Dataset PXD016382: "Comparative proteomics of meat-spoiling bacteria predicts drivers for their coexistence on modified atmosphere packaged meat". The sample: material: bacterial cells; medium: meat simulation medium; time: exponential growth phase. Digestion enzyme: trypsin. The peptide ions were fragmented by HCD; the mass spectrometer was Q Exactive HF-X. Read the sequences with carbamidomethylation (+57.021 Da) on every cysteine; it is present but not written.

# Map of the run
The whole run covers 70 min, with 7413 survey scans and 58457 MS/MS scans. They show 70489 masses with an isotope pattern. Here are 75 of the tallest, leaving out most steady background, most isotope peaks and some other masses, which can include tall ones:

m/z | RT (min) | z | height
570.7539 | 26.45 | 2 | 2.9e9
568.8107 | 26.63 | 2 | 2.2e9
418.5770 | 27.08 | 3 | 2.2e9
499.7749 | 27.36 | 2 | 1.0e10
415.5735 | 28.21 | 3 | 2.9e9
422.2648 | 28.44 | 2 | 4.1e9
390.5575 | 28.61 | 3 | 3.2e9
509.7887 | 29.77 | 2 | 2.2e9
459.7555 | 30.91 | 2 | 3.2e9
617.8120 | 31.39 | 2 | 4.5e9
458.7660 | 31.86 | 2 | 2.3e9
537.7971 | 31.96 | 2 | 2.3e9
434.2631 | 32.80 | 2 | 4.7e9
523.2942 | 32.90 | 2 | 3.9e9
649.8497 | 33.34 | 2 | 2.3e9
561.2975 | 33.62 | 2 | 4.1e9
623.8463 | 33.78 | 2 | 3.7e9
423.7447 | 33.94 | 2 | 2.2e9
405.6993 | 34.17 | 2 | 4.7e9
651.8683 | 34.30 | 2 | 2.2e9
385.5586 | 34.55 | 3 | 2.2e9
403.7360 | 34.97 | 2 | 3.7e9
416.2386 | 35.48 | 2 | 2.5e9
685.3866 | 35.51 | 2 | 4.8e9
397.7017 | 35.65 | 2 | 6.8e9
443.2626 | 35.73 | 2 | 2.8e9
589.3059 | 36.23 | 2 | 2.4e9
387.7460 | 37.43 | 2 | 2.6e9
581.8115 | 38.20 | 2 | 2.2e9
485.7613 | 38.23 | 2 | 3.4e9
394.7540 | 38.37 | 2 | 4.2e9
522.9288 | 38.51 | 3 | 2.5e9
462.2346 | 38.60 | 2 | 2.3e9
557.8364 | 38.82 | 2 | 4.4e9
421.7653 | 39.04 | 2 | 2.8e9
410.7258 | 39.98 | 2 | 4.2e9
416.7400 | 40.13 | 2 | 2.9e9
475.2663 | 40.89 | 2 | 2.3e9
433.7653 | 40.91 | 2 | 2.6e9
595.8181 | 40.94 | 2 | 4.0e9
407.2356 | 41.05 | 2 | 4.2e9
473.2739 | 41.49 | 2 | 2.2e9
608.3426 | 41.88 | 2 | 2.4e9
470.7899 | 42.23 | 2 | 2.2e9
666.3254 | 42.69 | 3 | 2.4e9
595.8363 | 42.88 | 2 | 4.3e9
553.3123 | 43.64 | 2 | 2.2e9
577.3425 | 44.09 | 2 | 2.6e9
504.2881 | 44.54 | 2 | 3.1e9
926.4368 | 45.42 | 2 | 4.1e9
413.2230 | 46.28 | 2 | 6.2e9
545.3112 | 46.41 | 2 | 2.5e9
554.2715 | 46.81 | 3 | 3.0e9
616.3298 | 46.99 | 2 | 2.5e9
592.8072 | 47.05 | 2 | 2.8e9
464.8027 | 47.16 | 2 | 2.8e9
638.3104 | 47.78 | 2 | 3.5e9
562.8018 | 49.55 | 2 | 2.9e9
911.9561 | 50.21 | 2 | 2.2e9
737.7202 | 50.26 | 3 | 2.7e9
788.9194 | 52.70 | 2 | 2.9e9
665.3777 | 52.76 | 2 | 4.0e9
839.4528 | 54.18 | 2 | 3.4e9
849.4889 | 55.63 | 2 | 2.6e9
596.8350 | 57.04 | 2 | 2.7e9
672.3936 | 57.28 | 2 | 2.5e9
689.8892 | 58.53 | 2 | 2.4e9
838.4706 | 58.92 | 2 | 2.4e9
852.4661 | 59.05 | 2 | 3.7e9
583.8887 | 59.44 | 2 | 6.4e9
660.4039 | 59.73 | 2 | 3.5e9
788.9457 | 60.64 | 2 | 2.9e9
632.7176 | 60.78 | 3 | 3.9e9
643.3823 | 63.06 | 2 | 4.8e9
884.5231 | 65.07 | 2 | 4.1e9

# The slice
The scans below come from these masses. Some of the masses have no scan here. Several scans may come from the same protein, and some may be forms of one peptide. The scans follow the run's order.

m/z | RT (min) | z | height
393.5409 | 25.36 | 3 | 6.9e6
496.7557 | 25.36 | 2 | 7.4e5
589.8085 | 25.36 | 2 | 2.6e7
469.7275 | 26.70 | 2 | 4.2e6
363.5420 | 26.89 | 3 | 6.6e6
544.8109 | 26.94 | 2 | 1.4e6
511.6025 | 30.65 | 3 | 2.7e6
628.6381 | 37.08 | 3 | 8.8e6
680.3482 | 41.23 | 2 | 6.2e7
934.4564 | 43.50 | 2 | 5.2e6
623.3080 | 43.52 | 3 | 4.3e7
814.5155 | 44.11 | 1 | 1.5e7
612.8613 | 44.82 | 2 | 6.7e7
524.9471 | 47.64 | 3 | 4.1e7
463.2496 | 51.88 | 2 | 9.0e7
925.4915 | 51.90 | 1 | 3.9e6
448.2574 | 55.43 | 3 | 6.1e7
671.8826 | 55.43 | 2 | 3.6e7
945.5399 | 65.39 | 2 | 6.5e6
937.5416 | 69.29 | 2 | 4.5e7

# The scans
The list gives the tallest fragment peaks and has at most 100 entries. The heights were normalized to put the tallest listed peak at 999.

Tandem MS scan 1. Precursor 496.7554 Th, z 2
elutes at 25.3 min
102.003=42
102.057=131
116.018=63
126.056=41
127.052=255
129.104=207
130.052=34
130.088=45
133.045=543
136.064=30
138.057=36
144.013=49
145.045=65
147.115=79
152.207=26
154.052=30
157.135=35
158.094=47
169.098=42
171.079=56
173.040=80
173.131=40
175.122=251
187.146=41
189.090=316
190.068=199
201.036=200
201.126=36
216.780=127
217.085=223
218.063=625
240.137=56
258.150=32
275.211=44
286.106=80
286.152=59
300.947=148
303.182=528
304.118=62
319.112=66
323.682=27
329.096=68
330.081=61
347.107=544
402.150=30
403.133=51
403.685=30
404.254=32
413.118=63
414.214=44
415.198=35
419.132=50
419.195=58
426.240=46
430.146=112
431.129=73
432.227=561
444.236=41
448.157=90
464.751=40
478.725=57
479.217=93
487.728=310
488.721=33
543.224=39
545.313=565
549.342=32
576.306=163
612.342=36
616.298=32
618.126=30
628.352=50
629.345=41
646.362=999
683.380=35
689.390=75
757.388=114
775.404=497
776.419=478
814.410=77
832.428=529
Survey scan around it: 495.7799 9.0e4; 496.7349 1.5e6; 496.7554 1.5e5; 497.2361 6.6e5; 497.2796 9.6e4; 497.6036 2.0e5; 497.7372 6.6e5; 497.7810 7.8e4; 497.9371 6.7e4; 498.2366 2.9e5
Fragment ions: 102.057 -> immonium E; 129.104 -> y1-H2O; 130.088 -> y1-NH3; 147.115 -> y1; 189.090 -> a2; 217.085 -> b2; 275.211 -> y2; 286.106 -> b3-H2O; 304.118 -> b3; 404.254 -> y3; 444.236 -> y8-H2O++; 576.306 -> y5; 689.390 -> y6; 776.419 -> y7
Call: SESLGDEKK
Estimated confidence: 80%
Could also be: another sequence or form - 20%
Protein: Adenylosuccinate lyase (CNY62_09015, A0A1D2LXH2), if the peptide is right

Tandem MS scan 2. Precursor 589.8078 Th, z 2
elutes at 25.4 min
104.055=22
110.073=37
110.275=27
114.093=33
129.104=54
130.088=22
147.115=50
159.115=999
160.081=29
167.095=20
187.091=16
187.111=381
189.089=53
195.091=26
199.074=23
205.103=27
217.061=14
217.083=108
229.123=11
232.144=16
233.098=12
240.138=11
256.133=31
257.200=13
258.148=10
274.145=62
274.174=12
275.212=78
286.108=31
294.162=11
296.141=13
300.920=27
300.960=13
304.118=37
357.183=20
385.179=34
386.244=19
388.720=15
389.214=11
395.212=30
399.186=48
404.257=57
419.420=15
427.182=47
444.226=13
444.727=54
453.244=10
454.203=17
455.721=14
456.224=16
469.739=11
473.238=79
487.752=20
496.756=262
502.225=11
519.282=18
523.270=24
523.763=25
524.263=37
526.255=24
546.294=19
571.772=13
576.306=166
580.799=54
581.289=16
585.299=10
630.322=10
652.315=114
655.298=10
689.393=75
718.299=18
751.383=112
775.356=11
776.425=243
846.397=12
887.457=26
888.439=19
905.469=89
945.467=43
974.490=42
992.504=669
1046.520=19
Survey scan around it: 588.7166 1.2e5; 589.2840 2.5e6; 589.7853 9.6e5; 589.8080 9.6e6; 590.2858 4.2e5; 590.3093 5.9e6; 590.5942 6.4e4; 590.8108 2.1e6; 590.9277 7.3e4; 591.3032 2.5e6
Fragment ions: 129.104 -> y1-H2O; 130.088 -> y1-NH3; 147.115 -> y1; 159.115 -> a2; 187.111 -> b2; 240.138 -> internal EK-H2O; 256.133 -> b3-H2O; 257.200 -> y2-H2O; 258.148 -> internal EK; 274.145 -> b3; 275.212 -> y2; 286.108 -> internal SES-H2O; 304.118 -> internal SES; 385.179 -> b4-H2O; 386.244 -> y3-H2O; 388.720 -> y7++; 404.257 -> y3; 444.727 -> y8-NH3++; 453.244 -> y8++; 487.752 -> y9-H2O++; 496.756 -> y9++; 519.282 -> y4; 546.294 -> y10++; 576.306 -> y5; 580.799 -> prec-H2O++; 581.289 -> prec-NH3++; 585.299 -> b6-H2O; 689.393 -> y6; 775.356 -> b8; 776.425 -> y7; 887.457 -> y8-H2O; 888.439 -> y8-NH3; 905.469 -> y8; 974.490 -> y9-H2O; 992.504 -> y9
Call: SVSESLGDEKK
Estimated confidence: 99%
Protein: Adenylosuccinate lyase (CNY62_09015, A0A1D2LXH2)

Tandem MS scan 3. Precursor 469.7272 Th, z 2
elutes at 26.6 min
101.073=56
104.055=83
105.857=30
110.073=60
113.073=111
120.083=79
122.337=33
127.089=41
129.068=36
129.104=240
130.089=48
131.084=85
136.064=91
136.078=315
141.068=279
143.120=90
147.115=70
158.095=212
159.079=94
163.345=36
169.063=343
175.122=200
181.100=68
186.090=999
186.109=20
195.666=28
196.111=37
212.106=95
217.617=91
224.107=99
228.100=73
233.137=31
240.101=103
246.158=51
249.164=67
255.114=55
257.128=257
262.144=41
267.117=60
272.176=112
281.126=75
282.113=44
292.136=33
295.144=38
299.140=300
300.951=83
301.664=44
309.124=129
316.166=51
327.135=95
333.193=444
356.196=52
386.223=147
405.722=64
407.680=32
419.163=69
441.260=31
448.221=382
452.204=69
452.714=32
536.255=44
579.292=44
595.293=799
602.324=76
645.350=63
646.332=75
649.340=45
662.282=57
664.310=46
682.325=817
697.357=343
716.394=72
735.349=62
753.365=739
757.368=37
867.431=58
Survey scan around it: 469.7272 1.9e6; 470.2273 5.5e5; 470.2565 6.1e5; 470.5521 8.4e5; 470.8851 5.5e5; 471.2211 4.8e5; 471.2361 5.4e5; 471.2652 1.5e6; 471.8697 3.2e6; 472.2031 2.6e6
Fragment ions: 120.083 -> immonium F; 131.084 -> internal AS-CO; 141.068 -> internal AS-H2O; 158.095 -> a2; 159.079 -> internal AS; 169.063 -> b2-NH3; 175.122 -> y1; 186.090 -> b2; 240.101 -> b3-NH3; 246.158 -> y2; 257.128 -> b3; 316.166 -> y3-NH3; 327.135 -> b4-NH3; 333.193 -> y3; 448.221 -> y4; 595.293 -> y5; 664.310 -> y6-H2O; 682.325 -> y6; 735.349 -> y7-H2O; 753.365 -> y7
Call: ANASFDSAR
Estimated confidence: 99%
Protein: Adenylosuccinate lyase (CNY62_09015, A0A1D2LXH2)

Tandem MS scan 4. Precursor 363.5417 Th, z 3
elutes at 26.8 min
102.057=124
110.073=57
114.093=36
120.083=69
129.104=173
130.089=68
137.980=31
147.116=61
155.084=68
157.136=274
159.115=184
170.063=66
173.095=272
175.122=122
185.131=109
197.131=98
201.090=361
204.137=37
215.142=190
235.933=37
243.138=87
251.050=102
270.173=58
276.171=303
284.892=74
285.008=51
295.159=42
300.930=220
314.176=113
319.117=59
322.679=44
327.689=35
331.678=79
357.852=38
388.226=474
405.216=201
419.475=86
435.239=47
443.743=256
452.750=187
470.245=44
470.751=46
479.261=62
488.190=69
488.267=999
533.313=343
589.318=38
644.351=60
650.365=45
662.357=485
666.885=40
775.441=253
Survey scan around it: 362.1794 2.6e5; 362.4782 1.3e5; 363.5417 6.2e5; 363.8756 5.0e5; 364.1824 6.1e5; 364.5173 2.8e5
Fragment ions: 102.057 -> immonium E; 157.136 -> a2; 173.095 -> internal AE-CO; 175.122 -> y1; 185.131 -> b2; 201.090 -> internal AE; 215.142 -> internal EI-CO; 243.138 -> internal EI; 276.171 -> y2; 314.176 -> b3; 322.679 -> y5-H2O++; 331.678 -> y5++; 388.226 -> y6++; 405.216 -> y3; 443.743 -> y7-H2O++; 452.750 -> y7++; 479.261 -> y8-H2O++; 488.267 -> y8++; 533.313 -> y4; 644.351 -> y5-H2O; 662.357 -> y5; 775.441 -> y6
Call: IAEIEKETR
Estimated confidence: 99%
Protein: Adenylosuccinate lyase (CNY62_09015, A0A1D2LXH2)

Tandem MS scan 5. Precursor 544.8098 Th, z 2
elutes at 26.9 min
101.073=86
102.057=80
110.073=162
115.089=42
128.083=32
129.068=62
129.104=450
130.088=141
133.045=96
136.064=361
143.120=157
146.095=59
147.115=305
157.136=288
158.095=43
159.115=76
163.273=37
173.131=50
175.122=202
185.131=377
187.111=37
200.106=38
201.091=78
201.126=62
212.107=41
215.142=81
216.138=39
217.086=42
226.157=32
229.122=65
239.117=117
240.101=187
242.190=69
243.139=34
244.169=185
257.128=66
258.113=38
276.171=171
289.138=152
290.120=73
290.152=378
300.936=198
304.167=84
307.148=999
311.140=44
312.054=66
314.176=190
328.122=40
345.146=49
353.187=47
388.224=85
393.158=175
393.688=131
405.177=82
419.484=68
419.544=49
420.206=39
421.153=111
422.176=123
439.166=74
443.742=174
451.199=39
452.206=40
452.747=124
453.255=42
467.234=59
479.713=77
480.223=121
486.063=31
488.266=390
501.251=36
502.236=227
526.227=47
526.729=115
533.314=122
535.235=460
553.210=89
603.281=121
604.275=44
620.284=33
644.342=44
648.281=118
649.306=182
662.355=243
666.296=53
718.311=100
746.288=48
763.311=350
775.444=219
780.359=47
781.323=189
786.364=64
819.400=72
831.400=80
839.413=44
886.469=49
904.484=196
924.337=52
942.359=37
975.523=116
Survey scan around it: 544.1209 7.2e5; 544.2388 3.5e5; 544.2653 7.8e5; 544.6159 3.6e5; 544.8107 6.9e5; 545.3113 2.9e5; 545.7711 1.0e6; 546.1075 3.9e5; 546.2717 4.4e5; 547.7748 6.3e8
Same neutral mass as scan 4, in a different charge state and at about the same time. Shared peaks include that scan's y1, y2, y4, y5, y6, y6++, y7++ and y8++.
Fragment ions: 102.057 -> immonium E; 157.136 -> a2; 158.095 -> y1-NH3; 175.122 -> y1; 185.131 -> b2; 276.171 -> y2; 314.176 -> b3; 388.224 -> y6++; 443.742 -> y7-H2O++; 452.747 -> y7++; 488.266 -> y8++; 533.314 -> y4; 644.342 -> y5-H2O; 662.355 -> y5; 775.444 -> y6; 886.469 -> y7-H2O; 904.484 -> y7; 975.523 -> y8
Call: IAEIEKETR
Estimated confidence: 99%
Protein: Adenylosuccinate lyase (CNY62_09015, A0A1D2LXH2)

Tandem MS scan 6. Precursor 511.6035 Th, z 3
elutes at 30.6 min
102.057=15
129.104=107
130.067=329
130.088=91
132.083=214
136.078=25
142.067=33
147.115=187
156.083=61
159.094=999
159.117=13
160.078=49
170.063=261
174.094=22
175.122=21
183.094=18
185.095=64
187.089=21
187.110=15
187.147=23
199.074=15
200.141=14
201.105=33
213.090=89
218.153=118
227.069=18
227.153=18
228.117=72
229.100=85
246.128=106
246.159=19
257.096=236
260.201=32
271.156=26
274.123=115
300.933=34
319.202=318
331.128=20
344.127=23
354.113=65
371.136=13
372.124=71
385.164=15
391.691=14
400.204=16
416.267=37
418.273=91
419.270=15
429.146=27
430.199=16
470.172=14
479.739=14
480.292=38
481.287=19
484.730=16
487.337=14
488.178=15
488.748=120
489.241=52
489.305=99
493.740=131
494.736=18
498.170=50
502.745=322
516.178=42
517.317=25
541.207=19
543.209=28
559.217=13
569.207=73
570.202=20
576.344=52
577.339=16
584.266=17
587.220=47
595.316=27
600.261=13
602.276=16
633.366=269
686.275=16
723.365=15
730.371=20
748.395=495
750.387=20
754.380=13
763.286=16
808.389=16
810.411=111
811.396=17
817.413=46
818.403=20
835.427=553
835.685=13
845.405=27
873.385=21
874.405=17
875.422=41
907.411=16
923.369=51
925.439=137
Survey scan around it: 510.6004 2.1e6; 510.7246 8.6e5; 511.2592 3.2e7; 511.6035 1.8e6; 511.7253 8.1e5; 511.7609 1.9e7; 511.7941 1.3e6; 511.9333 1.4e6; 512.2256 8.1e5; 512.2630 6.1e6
Fragment ions: no assignments
Call: no reliable match

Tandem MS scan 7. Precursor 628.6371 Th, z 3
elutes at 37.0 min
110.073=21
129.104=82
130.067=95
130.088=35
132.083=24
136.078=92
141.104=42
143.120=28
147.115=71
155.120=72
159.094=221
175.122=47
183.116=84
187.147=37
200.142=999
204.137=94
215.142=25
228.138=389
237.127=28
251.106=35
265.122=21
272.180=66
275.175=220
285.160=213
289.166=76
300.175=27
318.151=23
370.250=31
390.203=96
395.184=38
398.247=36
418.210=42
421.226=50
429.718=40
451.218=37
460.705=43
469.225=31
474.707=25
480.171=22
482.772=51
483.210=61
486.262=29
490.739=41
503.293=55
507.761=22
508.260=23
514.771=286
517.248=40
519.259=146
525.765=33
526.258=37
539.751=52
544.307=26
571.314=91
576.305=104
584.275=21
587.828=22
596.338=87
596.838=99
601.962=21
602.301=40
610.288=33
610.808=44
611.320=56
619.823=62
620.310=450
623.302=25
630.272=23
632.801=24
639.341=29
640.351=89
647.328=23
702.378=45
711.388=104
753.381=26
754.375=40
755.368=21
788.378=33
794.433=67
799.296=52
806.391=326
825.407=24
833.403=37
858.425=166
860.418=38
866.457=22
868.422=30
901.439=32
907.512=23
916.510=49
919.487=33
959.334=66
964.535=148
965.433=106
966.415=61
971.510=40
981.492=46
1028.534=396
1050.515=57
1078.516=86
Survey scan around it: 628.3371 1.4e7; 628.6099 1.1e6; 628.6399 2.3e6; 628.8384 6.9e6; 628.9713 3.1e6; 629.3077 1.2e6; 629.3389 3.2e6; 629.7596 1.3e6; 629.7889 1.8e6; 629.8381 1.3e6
Fragment ions: 136.078 -> immonium Y; 159.094 -> immonium W; 175.122 -> y1; 237.127 -> a2; 265.122 -> b2; 289.166 -> y2; 395.184 -> y6-NH3++; 418.210 -> y3; 421.226 -> b3; 474.707 -> b8-NH3++; 483.210 -> b8++; 508.260 -> y8-H2O++; 519.259 -> y4; 602.301 -> y5-H2O; 610.288 -> y10-H2O++; 620.310 -> y5; 632.801 -> b10++; 647.328 -> b5; 788.378 -> y6-H2O; 806.391 -> y6; 919.487 -> y7; 965.433 -> b8; 1050.515 -> a9; 1078.516 -> b9
Call: YTRPEM[Oxidation]GNIWTTENR
Estimated confidence: 99%
Protein: Adenylosuccinate lyase (CNY62_09015, A0A1D2LXH2)
Apparently also in the isolation window: NIGIM[Oxidation]AHIDAGK (2+), giving 147.115 -> y1; 204.137 -> y2; 228.138 -> b2; 275.175 -> y3; 285.160 -> b3; 390.203 -> y4; 398.247 -> b4; 503.293 -> y5; 640.351 -> y6; 711.388 -> y7; 753.381 -> b7; 858.425 -> y8; 971.510 -> y9; 981.492 -> b9; 1028.534 -> y10

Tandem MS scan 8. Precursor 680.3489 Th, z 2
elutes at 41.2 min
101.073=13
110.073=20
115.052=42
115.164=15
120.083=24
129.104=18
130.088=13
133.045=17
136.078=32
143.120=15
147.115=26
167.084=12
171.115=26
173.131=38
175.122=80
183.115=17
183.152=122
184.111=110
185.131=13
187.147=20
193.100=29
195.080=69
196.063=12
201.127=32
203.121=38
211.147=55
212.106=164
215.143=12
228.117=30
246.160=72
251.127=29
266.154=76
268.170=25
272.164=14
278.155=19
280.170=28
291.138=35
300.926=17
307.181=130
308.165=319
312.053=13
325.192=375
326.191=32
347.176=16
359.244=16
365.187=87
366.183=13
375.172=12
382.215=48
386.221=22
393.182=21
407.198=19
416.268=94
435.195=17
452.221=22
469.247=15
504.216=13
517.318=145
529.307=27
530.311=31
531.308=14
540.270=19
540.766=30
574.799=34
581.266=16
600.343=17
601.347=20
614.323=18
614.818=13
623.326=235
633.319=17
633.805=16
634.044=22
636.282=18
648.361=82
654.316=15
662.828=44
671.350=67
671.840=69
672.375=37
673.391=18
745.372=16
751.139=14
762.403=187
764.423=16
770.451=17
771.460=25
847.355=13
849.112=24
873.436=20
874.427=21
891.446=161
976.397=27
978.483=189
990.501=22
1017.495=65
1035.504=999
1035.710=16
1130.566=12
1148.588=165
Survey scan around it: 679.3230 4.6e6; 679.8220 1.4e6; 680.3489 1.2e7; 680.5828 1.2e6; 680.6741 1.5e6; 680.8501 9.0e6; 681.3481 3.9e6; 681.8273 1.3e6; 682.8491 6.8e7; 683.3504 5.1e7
Fragment ions: 143.120 -> internal IG-CO; 171.115 -> internal IG; 175.122 -> y1; 183.152 -> internal PI-CO; 184.111 -> a2; 185.131 -> internal LA; 195.080 -> b2-NH3; 211.147 -> internal PI; 212.106 -> b2; 246.160 -> y2; 268.170 -> internal PIG; 272.164 -> internal TGL; 307.181 -> b3-H2O; 308.165 -> b3-NH3; 325.192 -> b3; 359.244 -> y3; 365.187 -> b4-NH3; 382.215 -> b4; 416.268 -> y4; 452.221 -> b5-NH3; 469.247 -> b5; 517.318 -> y5; 574.799 -> y11++; 581.266 -> b6-NH3; 614.323 -> y12-H2O++; 614.818 -> y12-NH3++; 623.326 -> y12++; 648.361 -> y6; 671.840 -> prec-NH3++; 745.372 -> y7-NH3; 762.403 -> y7; 873.436 -> y8-H2O; 874.427 -> y8-NH3; 891.446 -> y8; 978.483 -> y9; 1017.495 -> y10-H2O; 1035.504 -> y10; 1148.588 -> y11
Call: NPIGSENMTGLAR
Estimated confidence: 99%
Protein: Adenylosuccinate lyase (CNY62_09015, A0A1D2LXH2)

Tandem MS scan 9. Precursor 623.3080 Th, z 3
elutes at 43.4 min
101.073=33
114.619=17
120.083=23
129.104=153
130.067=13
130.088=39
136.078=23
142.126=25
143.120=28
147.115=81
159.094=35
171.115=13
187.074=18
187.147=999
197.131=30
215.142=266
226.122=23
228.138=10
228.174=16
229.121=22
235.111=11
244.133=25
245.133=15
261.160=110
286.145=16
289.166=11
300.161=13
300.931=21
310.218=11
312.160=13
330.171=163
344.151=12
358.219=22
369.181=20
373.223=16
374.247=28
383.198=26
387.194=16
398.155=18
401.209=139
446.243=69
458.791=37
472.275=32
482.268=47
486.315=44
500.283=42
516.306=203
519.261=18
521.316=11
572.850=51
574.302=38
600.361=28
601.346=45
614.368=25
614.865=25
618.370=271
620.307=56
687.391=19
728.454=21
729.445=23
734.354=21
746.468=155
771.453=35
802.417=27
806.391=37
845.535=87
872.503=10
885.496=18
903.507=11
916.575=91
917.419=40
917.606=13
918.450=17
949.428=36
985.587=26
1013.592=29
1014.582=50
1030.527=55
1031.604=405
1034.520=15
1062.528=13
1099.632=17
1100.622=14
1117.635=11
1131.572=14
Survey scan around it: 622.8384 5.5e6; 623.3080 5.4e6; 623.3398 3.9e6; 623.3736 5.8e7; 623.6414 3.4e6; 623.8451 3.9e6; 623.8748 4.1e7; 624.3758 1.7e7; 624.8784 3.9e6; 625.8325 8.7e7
Relative to scan 7, the neutral mass is about 15.99 Da lighter. The peaks in common include scan 7's y2, y4, y5 and y6. Shifted by that mass: that scan's b8 to 949.428, b9 to 1062.528.
Fragment ions: 136.078 -> immonium Y; 159.094 -> immonium W; 289.166 -> y2; 519.261 -> y4; 620.307 -> y5; 806.391 -> y6; 949.428 -> b8; 1034.520 -> a9; 1062.528 -> b9
Call: YTRPEMGNIWTTENR
Estimated confidence: 90%
Protein: Adenylosuccinate lyase (CNY62_09015, A0A1D2LXH2)
Apparently also in the isolation window: TIDAVKPFLNK (2+), giving 147.115 -> y1; 215.142 -> b2; 261.160 -> y2; 330.171 -> b3; 374.247 -> y3; 401.209 -> b4; 521.316 -> y4; 618.370 -> y5; 746.468 -> y6; 845.535 -> y7; 872.503 -> b8; 916.575 -> y8; 985.587 -> b9; 1031.604 -> y9; 1099.632 -> b10

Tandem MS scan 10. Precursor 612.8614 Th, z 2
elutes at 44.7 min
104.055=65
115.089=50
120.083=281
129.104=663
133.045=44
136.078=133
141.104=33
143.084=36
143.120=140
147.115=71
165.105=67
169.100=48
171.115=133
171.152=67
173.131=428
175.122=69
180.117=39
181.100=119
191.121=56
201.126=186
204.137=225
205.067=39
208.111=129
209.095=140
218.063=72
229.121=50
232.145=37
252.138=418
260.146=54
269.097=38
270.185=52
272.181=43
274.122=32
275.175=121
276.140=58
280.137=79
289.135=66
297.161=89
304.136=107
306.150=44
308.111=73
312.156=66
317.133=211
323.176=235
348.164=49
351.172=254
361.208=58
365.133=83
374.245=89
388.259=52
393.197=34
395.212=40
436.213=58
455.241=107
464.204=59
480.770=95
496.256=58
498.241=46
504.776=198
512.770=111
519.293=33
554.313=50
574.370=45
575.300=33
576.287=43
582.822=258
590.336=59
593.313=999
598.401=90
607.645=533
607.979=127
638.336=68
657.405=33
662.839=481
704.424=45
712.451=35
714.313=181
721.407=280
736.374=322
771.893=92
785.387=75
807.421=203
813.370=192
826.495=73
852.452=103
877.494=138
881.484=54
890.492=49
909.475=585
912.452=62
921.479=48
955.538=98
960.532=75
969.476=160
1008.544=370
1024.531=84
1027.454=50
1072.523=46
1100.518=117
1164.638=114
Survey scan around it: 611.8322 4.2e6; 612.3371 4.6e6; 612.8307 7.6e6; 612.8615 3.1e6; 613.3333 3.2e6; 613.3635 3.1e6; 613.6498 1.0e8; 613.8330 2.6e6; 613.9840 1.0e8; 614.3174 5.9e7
Fragment ions: 129.104 -> y1-H2O; 143.120 -> a2; 147.115 -> y1; 171.115 -> b2; 204.137 -> y2; 270.185 -> b3; 275.175 -> y3; 388.259 -> y4; 519.293 -> y10-NH3++; 598.401 -> y6; 712.451 -> y7; 826.495 -> y8; 955.538 -> y9
Call: GLVENNPIIAGK
Estimated confidence: 90%
Protein: Adenylosuccinate lyase (CNY62_09015, A0A1D2LXH2)
Apparently also in the isolation window: QPAAFCGVVGMKPTYGR (3+), giving 175.122 -> y1; 232.145 -> y2; 297.161 -> b3; 395.212 -> y3; 496.256 -> y4; 593.313 -> y5; 721.407 -> y6; 852.452 -> y7; 909.475 -> y8; 1008.544 -> y9; 1164.638 -> y11

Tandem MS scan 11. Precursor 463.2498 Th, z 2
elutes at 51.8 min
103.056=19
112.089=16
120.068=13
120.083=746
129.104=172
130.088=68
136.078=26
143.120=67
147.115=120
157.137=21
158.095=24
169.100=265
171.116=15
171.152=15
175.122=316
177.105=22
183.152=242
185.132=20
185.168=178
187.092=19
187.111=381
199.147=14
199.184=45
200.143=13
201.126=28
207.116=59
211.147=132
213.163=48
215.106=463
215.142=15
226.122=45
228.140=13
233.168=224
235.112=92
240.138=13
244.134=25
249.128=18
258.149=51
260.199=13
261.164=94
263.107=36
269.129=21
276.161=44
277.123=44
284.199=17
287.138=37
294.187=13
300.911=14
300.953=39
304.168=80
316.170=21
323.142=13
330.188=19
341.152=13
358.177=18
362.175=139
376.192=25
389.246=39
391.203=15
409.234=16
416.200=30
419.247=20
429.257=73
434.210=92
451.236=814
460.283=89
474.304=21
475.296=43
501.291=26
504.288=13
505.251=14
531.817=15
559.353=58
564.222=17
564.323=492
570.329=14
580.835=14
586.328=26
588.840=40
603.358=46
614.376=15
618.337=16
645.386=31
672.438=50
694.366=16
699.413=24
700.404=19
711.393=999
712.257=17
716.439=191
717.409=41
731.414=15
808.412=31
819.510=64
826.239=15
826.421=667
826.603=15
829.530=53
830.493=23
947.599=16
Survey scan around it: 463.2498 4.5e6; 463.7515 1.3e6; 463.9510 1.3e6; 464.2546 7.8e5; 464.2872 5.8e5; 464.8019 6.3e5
Fragment ions: 112.089 -> immonium R-NH3; 120.083 -> immonium F; 158.095 -> y1-NH3; 175.122 -> y1; 187.111 -> a2; 215.106 -> b2; 233.168 -> internal FI-CO; 235.112 -> internal DF-CO; 249.128 -> internal FE-CO; 261.164 -> internal FI; 263.107 -> internal DF; 277.123 -> internal FE; 287.138 -> y2-NH3; 304.168 -> y2; 362.175 -> b3; 376.192 -> internal DFI; 434.210 -> y3-NH3; 451.236 -> y3; 564.323 -> y4; 694.366 -> y5-NH3; 711.393 -> y5; 808.412 -> y6-H2O; 826.421 -> y6
Call: VDFIFER
Estimated confidence: 99%
Protein: Adenylosuccinate lyase (CNY62_09015, A0A1D2LXH2)

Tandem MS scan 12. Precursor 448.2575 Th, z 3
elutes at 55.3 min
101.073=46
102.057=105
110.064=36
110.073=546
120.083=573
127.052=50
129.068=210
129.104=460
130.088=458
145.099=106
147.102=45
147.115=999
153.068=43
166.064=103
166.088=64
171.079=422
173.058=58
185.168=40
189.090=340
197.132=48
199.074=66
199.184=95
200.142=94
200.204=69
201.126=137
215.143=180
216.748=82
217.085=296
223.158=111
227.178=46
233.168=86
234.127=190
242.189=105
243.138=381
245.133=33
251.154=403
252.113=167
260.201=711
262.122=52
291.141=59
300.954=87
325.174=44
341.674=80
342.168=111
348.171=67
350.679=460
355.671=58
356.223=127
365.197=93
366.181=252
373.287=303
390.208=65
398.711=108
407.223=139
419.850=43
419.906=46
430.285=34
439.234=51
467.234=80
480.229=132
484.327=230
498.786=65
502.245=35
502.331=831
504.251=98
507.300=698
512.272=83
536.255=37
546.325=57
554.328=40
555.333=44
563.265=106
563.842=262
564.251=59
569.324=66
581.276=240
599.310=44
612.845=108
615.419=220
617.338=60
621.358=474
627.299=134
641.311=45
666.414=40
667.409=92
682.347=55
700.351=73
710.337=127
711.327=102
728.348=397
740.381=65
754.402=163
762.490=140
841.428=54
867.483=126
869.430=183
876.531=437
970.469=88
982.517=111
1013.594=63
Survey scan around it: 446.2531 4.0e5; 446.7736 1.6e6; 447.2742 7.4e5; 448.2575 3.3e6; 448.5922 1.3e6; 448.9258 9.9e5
Fragment ions: 102.057 -> immonium E; 110.073 -> immonium H; 120.083 -> immonium F; 129.104 -> y1-H2O; 130.088 -> y1-NH3; 147.115 -> y1; 189.090 -> a2; 199.074 -> b2-H2O; 199.184 -> internal II-CO; 215.143 -> internal IE-CO; 217.085 -> b2; 223.158 -> internal LH-CO; 227.178 -> internal II; 234.127 -> internal NF-CO; 242.189 -> y2-H2O; 243.138 -> internal IE; 251.154 -> internal LH; 252.113 -> internal HN; 260.201 -> y2; 262.122 -> internal NF; 291.141 -> b5++; 355.671 -> b6-H2O++; 356.223 -> internal IEI; 365.197 -> internal LHN; 366.181 -> internal DLH; 373.287 -> y3; 390.208 -> internal FIE; 439.234 -> a4; 467.234 -> b4; 480.229 -> internal DLHN; 498.786 -> y8-NH3++; 502.331 -> y4; 504.251 -> internal NFIE; 507.300 -> y8++; 512.272 -> internal LHNF; 555.333 -> y9-NH3++; 563.265 -> b5-H2O; 563.842 -> y9++; 564.251 -> b5-NH3; 581.276 -> b5; 612.845 -> y10-NH3++; 615.419 -> y5; 621.358 -> y10++; 700.351 -> a6; 710.337 -> b6-H2O; 711.327 -> b6-NH3; 728.348 -> b6; 762.490 -> y6; 841.428 -> b7; 876.531 -> y7; 970.469 -> b8; 1013.594 -> y8
Call: TDLHNFIEIIK
Estimated confidence: 99%
Protein: Adenylosuccinate lyase (CNY62_09015, A0A1D2LXH2)

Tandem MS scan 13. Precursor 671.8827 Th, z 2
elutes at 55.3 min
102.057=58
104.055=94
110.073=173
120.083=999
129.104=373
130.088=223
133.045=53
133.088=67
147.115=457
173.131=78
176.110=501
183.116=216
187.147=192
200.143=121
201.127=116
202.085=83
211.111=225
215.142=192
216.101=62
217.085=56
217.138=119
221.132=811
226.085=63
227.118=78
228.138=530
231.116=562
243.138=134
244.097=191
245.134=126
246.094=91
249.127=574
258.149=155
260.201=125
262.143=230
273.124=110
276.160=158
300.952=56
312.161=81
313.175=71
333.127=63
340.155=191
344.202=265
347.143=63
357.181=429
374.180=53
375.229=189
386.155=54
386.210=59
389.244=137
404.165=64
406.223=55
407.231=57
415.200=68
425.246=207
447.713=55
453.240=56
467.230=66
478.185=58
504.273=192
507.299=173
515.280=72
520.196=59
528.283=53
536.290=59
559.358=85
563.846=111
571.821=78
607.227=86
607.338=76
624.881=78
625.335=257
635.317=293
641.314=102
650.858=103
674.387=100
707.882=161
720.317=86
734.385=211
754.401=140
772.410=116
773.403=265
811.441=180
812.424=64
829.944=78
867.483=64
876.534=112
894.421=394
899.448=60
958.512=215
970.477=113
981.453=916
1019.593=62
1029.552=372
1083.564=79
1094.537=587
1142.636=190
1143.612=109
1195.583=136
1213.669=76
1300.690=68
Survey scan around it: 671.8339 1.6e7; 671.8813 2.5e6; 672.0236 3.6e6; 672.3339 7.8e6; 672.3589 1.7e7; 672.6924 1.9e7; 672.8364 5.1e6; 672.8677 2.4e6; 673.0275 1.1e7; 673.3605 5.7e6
Same neutral mass as scan 12, in a different charge state and at about the same time. The peaks in common include that scan's b2, b4, b8, y1, y2, y7, y8++ and y9++.
Fragment ions: 102.057 -> immonium E; 110.073 -> immonium H; 120.083 -> immonium F; 129.104 -> y1-H2O; 130.088 -> y1-NH3; 147.115 -> y1; 217.085 -> b2; 260.201 -> y2; 312.161 -> b3-H2O; 467.230 -> b4; 507.299 -> y8++; 563.846 -> y9++; 876.534 -> y7; 970.477 -> b8; 1083.564 -> b9
Call: TDLHNFIEIIK
Estimated confidence: 99%
Protein: Adenylosuccinate lyase (CNY62_09015, A0A1D2LXH2)
Apparently also in the isolation window: FTLSCVMEIDK (2+), giving 249.127 -> b2; 262.143 -> y2; 375.229 -> y3; 504.273 -> y4; 635.317 -> y5; 734.385 -> y6; 894.421 -> y7; 981.453 -> y8; 1094.537 -> y9; 1195.583 -> y10

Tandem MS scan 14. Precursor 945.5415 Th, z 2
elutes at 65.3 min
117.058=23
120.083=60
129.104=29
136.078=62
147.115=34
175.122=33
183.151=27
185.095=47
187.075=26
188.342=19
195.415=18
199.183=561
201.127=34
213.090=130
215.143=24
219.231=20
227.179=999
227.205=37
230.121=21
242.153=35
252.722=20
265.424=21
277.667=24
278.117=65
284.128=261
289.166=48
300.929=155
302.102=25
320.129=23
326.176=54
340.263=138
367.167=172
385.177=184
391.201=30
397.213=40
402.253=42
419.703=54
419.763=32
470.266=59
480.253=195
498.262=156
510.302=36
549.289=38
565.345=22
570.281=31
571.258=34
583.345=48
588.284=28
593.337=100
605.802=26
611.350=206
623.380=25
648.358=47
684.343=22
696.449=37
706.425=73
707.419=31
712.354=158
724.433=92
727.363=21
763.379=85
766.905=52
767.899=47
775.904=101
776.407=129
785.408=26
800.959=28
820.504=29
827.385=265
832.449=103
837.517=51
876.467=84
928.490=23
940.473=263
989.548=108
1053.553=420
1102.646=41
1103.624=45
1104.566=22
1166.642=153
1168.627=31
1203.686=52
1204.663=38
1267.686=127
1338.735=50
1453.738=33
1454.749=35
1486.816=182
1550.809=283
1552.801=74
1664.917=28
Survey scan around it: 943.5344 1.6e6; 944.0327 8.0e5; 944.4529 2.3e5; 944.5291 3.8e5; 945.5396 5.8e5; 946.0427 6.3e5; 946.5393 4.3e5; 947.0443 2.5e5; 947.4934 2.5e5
Fragment ions: 136.078 -> immonium Y; 175.122 -> y1; 185.095 -> internal PD-CO; 187.075 -> internal DA; 199.183 -> a2; 213.090 -> internal PD; 215.143 -> internal TI; 227.179 -> b2; 284.128 -> internal PDA; 289.166 -> y2; 326.176 -> internal LPD; 340.263 -> b3; 385.177 -> internal PDAT; 397.213 -> internal LPDA; 402.253 -> y3; 498.262 -> internal PDATI; 549.289 -> y4; 611.350 -> internal PDATIL; 623.380 -> b6; 648.358 -> y5-CH4SO; 706.425 -> b7-H2O; 712.354 -> y5; 724.433 -> b7; 763.379 -> y6-CH4SO; 766.905 -> y13-H2O++; 775.904 -> y13++; 776.407 -> y13++ isotope; 827.385 -> y6; 832.449 -> y14++; 837.517 -> b8; 876.467 -> y7-CH4SO; 940.473 -> y7; 989.548 -> y8-CH4SO; 1053.553 -> y8; 1102.646 -> y9-CH4SO; 1166.642 -> y9; 1203.686 -> y10-CH4SO; 1267.686 -> y10; 1338.735 -> y11; 1453.738 -> y12; 1454.749 -> y12 isotope; 1486.816 -> y13-CH4SO; 1550.809 -> y13
Call: IILPDATILLDYM[Oxidation]LNR
Estimated confidence: 99%
Protein: Adenylosuccinate lyase (CNY62_09015, A0A1D2LXH2)

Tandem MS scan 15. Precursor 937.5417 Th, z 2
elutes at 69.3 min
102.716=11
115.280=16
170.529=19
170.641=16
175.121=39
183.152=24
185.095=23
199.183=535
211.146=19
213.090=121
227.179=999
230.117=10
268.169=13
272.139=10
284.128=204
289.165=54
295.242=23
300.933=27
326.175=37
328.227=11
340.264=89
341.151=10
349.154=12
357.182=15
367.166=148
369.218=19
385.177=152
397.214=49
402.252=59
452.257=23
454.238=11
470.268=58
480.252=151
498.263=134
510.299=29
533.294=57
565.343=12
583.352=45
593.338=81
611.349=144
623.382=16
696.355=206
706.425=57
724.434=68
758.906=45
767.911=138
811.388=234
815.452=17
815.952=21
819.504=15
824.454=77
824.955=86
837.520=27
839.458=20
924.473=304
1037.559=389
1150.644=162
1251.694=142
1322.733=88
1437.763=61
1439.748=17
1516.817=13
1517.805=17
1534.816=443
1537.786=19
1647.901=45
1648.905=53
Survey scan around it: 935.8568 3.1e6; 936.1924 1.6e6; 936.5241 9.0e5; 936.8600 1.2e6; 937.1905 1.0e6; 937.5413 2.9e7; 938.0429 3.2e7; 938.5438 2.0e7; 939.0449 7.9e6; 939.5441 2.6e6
Compared with scan 14, this peptide measures about 16.00 Da lighter. Recurring here: scan 14's b2, b3, b6, b7, b8, y1, y2 and y3. Shifted by that mass: scan 14's y4 to 533.294, y5 to 696.355, y6 to 811.388, y7 to 924.473, y8 to 1037.559.
Fragment ions: 175.121 -> y1; 183.152 -> internal LP-CO; 185.095 -> internal PD-CO; 199.183 -> a2; 211.146 -> internal LP; 213.090 -> internal PD; 227.179 -> b2; 272.139 -> y2-NH3; 284.128 -> internal PDA; 289.165 -> y2; 326.175 -> internal LPD; 328.227 -> internal TIL; 340.264 -> b3; 385.177 -> internal PDAT; 397.214 -> internal LPDA; 402.252 -> y3; 498.263 -> internal PDATI; 533.294 -> y4; 611.349 -> internal PDATIL; 623.382 -> b6; 696.355 -> y5; 706.425 -> b7-H2O; 724.434 -> b7; 758.906 -> y13-H2O++; 767.911 -> y13++; 811.388 -> y6; 815.452 -> y14-H2O++; 815.952 -> y14-H2O++ isotope; 819.504 -> b8-H2O; 824.454 -> y14++; 824.955 -> y14++ isotope; 837.520 -> b8; 924.473 -> y7; 1037.559 -> y8; 1150.644 -> y9; 1251.694 -> y10; 1322.733 -> y11; 1437.763 -> y12; 1516.817 -> y13-H2O; 1534.816 -> y13; 1647.901 -> y14; 1648.905 -> y14 isotope
Call: IILPDATILLDYMLNR
Estimated confidence: 99%
Protein: Adenylosuccinate lyase (CNY62_09015, A0A1D2LXH2)

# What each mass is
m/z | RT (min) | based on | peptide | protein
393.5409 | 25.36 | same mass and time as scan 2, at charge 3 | SVSESLGDEKK | Adenylosuccinate lyase (A0A1D2LXH2)
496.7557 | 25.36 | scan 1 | SESLGDEKK (uncertain) | Adenylosuccinate lyase (A0A1D2LXH2), if the peptide is right
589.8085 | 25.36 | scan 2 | SVSESLGDEKK | Adenylosuccinate lyase (A0A1D2LXH2)
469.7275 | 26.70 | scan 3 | ANASFDSAR | Adenylosuccinate lyase (A0A1D2LXH2)
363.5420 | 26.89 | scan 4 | IAEIEKETR | Adenylosuccinate lyase (A0A1D2LXH2)
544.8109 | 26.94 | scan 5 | IAEIEKETR | Adenylosuccinate lyase (A0A1D2LXH2)
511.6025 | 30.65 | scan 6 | unknown | -
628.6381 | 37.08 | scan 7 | YTRPEM[Oxidation]GNIWTTENR | Adenylosuccinate lyase (A0A1D2LXH2)
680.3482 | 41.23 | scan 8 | NPIGSENMTGLAR | Adenylosuccinate lyase (A0A1D2LXH2)
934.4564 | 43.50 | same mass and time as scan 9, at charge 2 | YTRPEMGNIWTTENR | Adenylosuccinate lyase (A0A1D2LXH2)
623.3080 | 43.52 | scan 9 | YTRPEMGNIWTTENR | Adenylosuccinate lyase (A0A1D2LXH2)
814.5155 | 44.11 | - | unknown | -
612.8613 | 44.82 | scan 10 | GLVENNPIIAGK | Adenylosuccinate lyase (A0A1D2LXH2)
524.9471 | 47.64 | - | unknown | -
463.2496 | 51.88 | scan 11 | VDFIFER | Adenylosuccinate lyase (A0A1D2LXH2)
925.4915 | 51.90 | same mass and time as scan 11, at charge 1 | VDFIFER | Adenylosuccinate lyase (A0A1D2LXH2)
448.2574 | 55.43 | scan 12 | TDLHNFIEIIK | Adenylosuccinate lyase (A0A1D2LXH2)
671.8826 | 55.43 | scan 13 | TDLHNFIEIIK | Adenylosuccinate lyase (A0A1D2LXH2)
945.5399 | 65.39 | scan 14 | IILPDATILLDYM[Oxidation]LNR | Adenylosuccinate lyase (A0A1D2LXH2)
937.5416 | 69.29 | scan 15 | IILPDATILLDYMLNR | Adenylosuccinate lyase (A0A1D2LXH2)

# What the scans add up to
- Scans 2, 3, 4, 5, 7, 8, 9, 10, 11, 12, 13, 14 and 15: 9 peptides of Adenylosuccinate lyase (CNY62_09015, A0A1D2LXH2). These scans cover residues 5-19, 50-67, 76-86, 115-125, 270-282, 311-326, 391-402 and 421-427 of its 433 residues. Scan 1 may belong here too.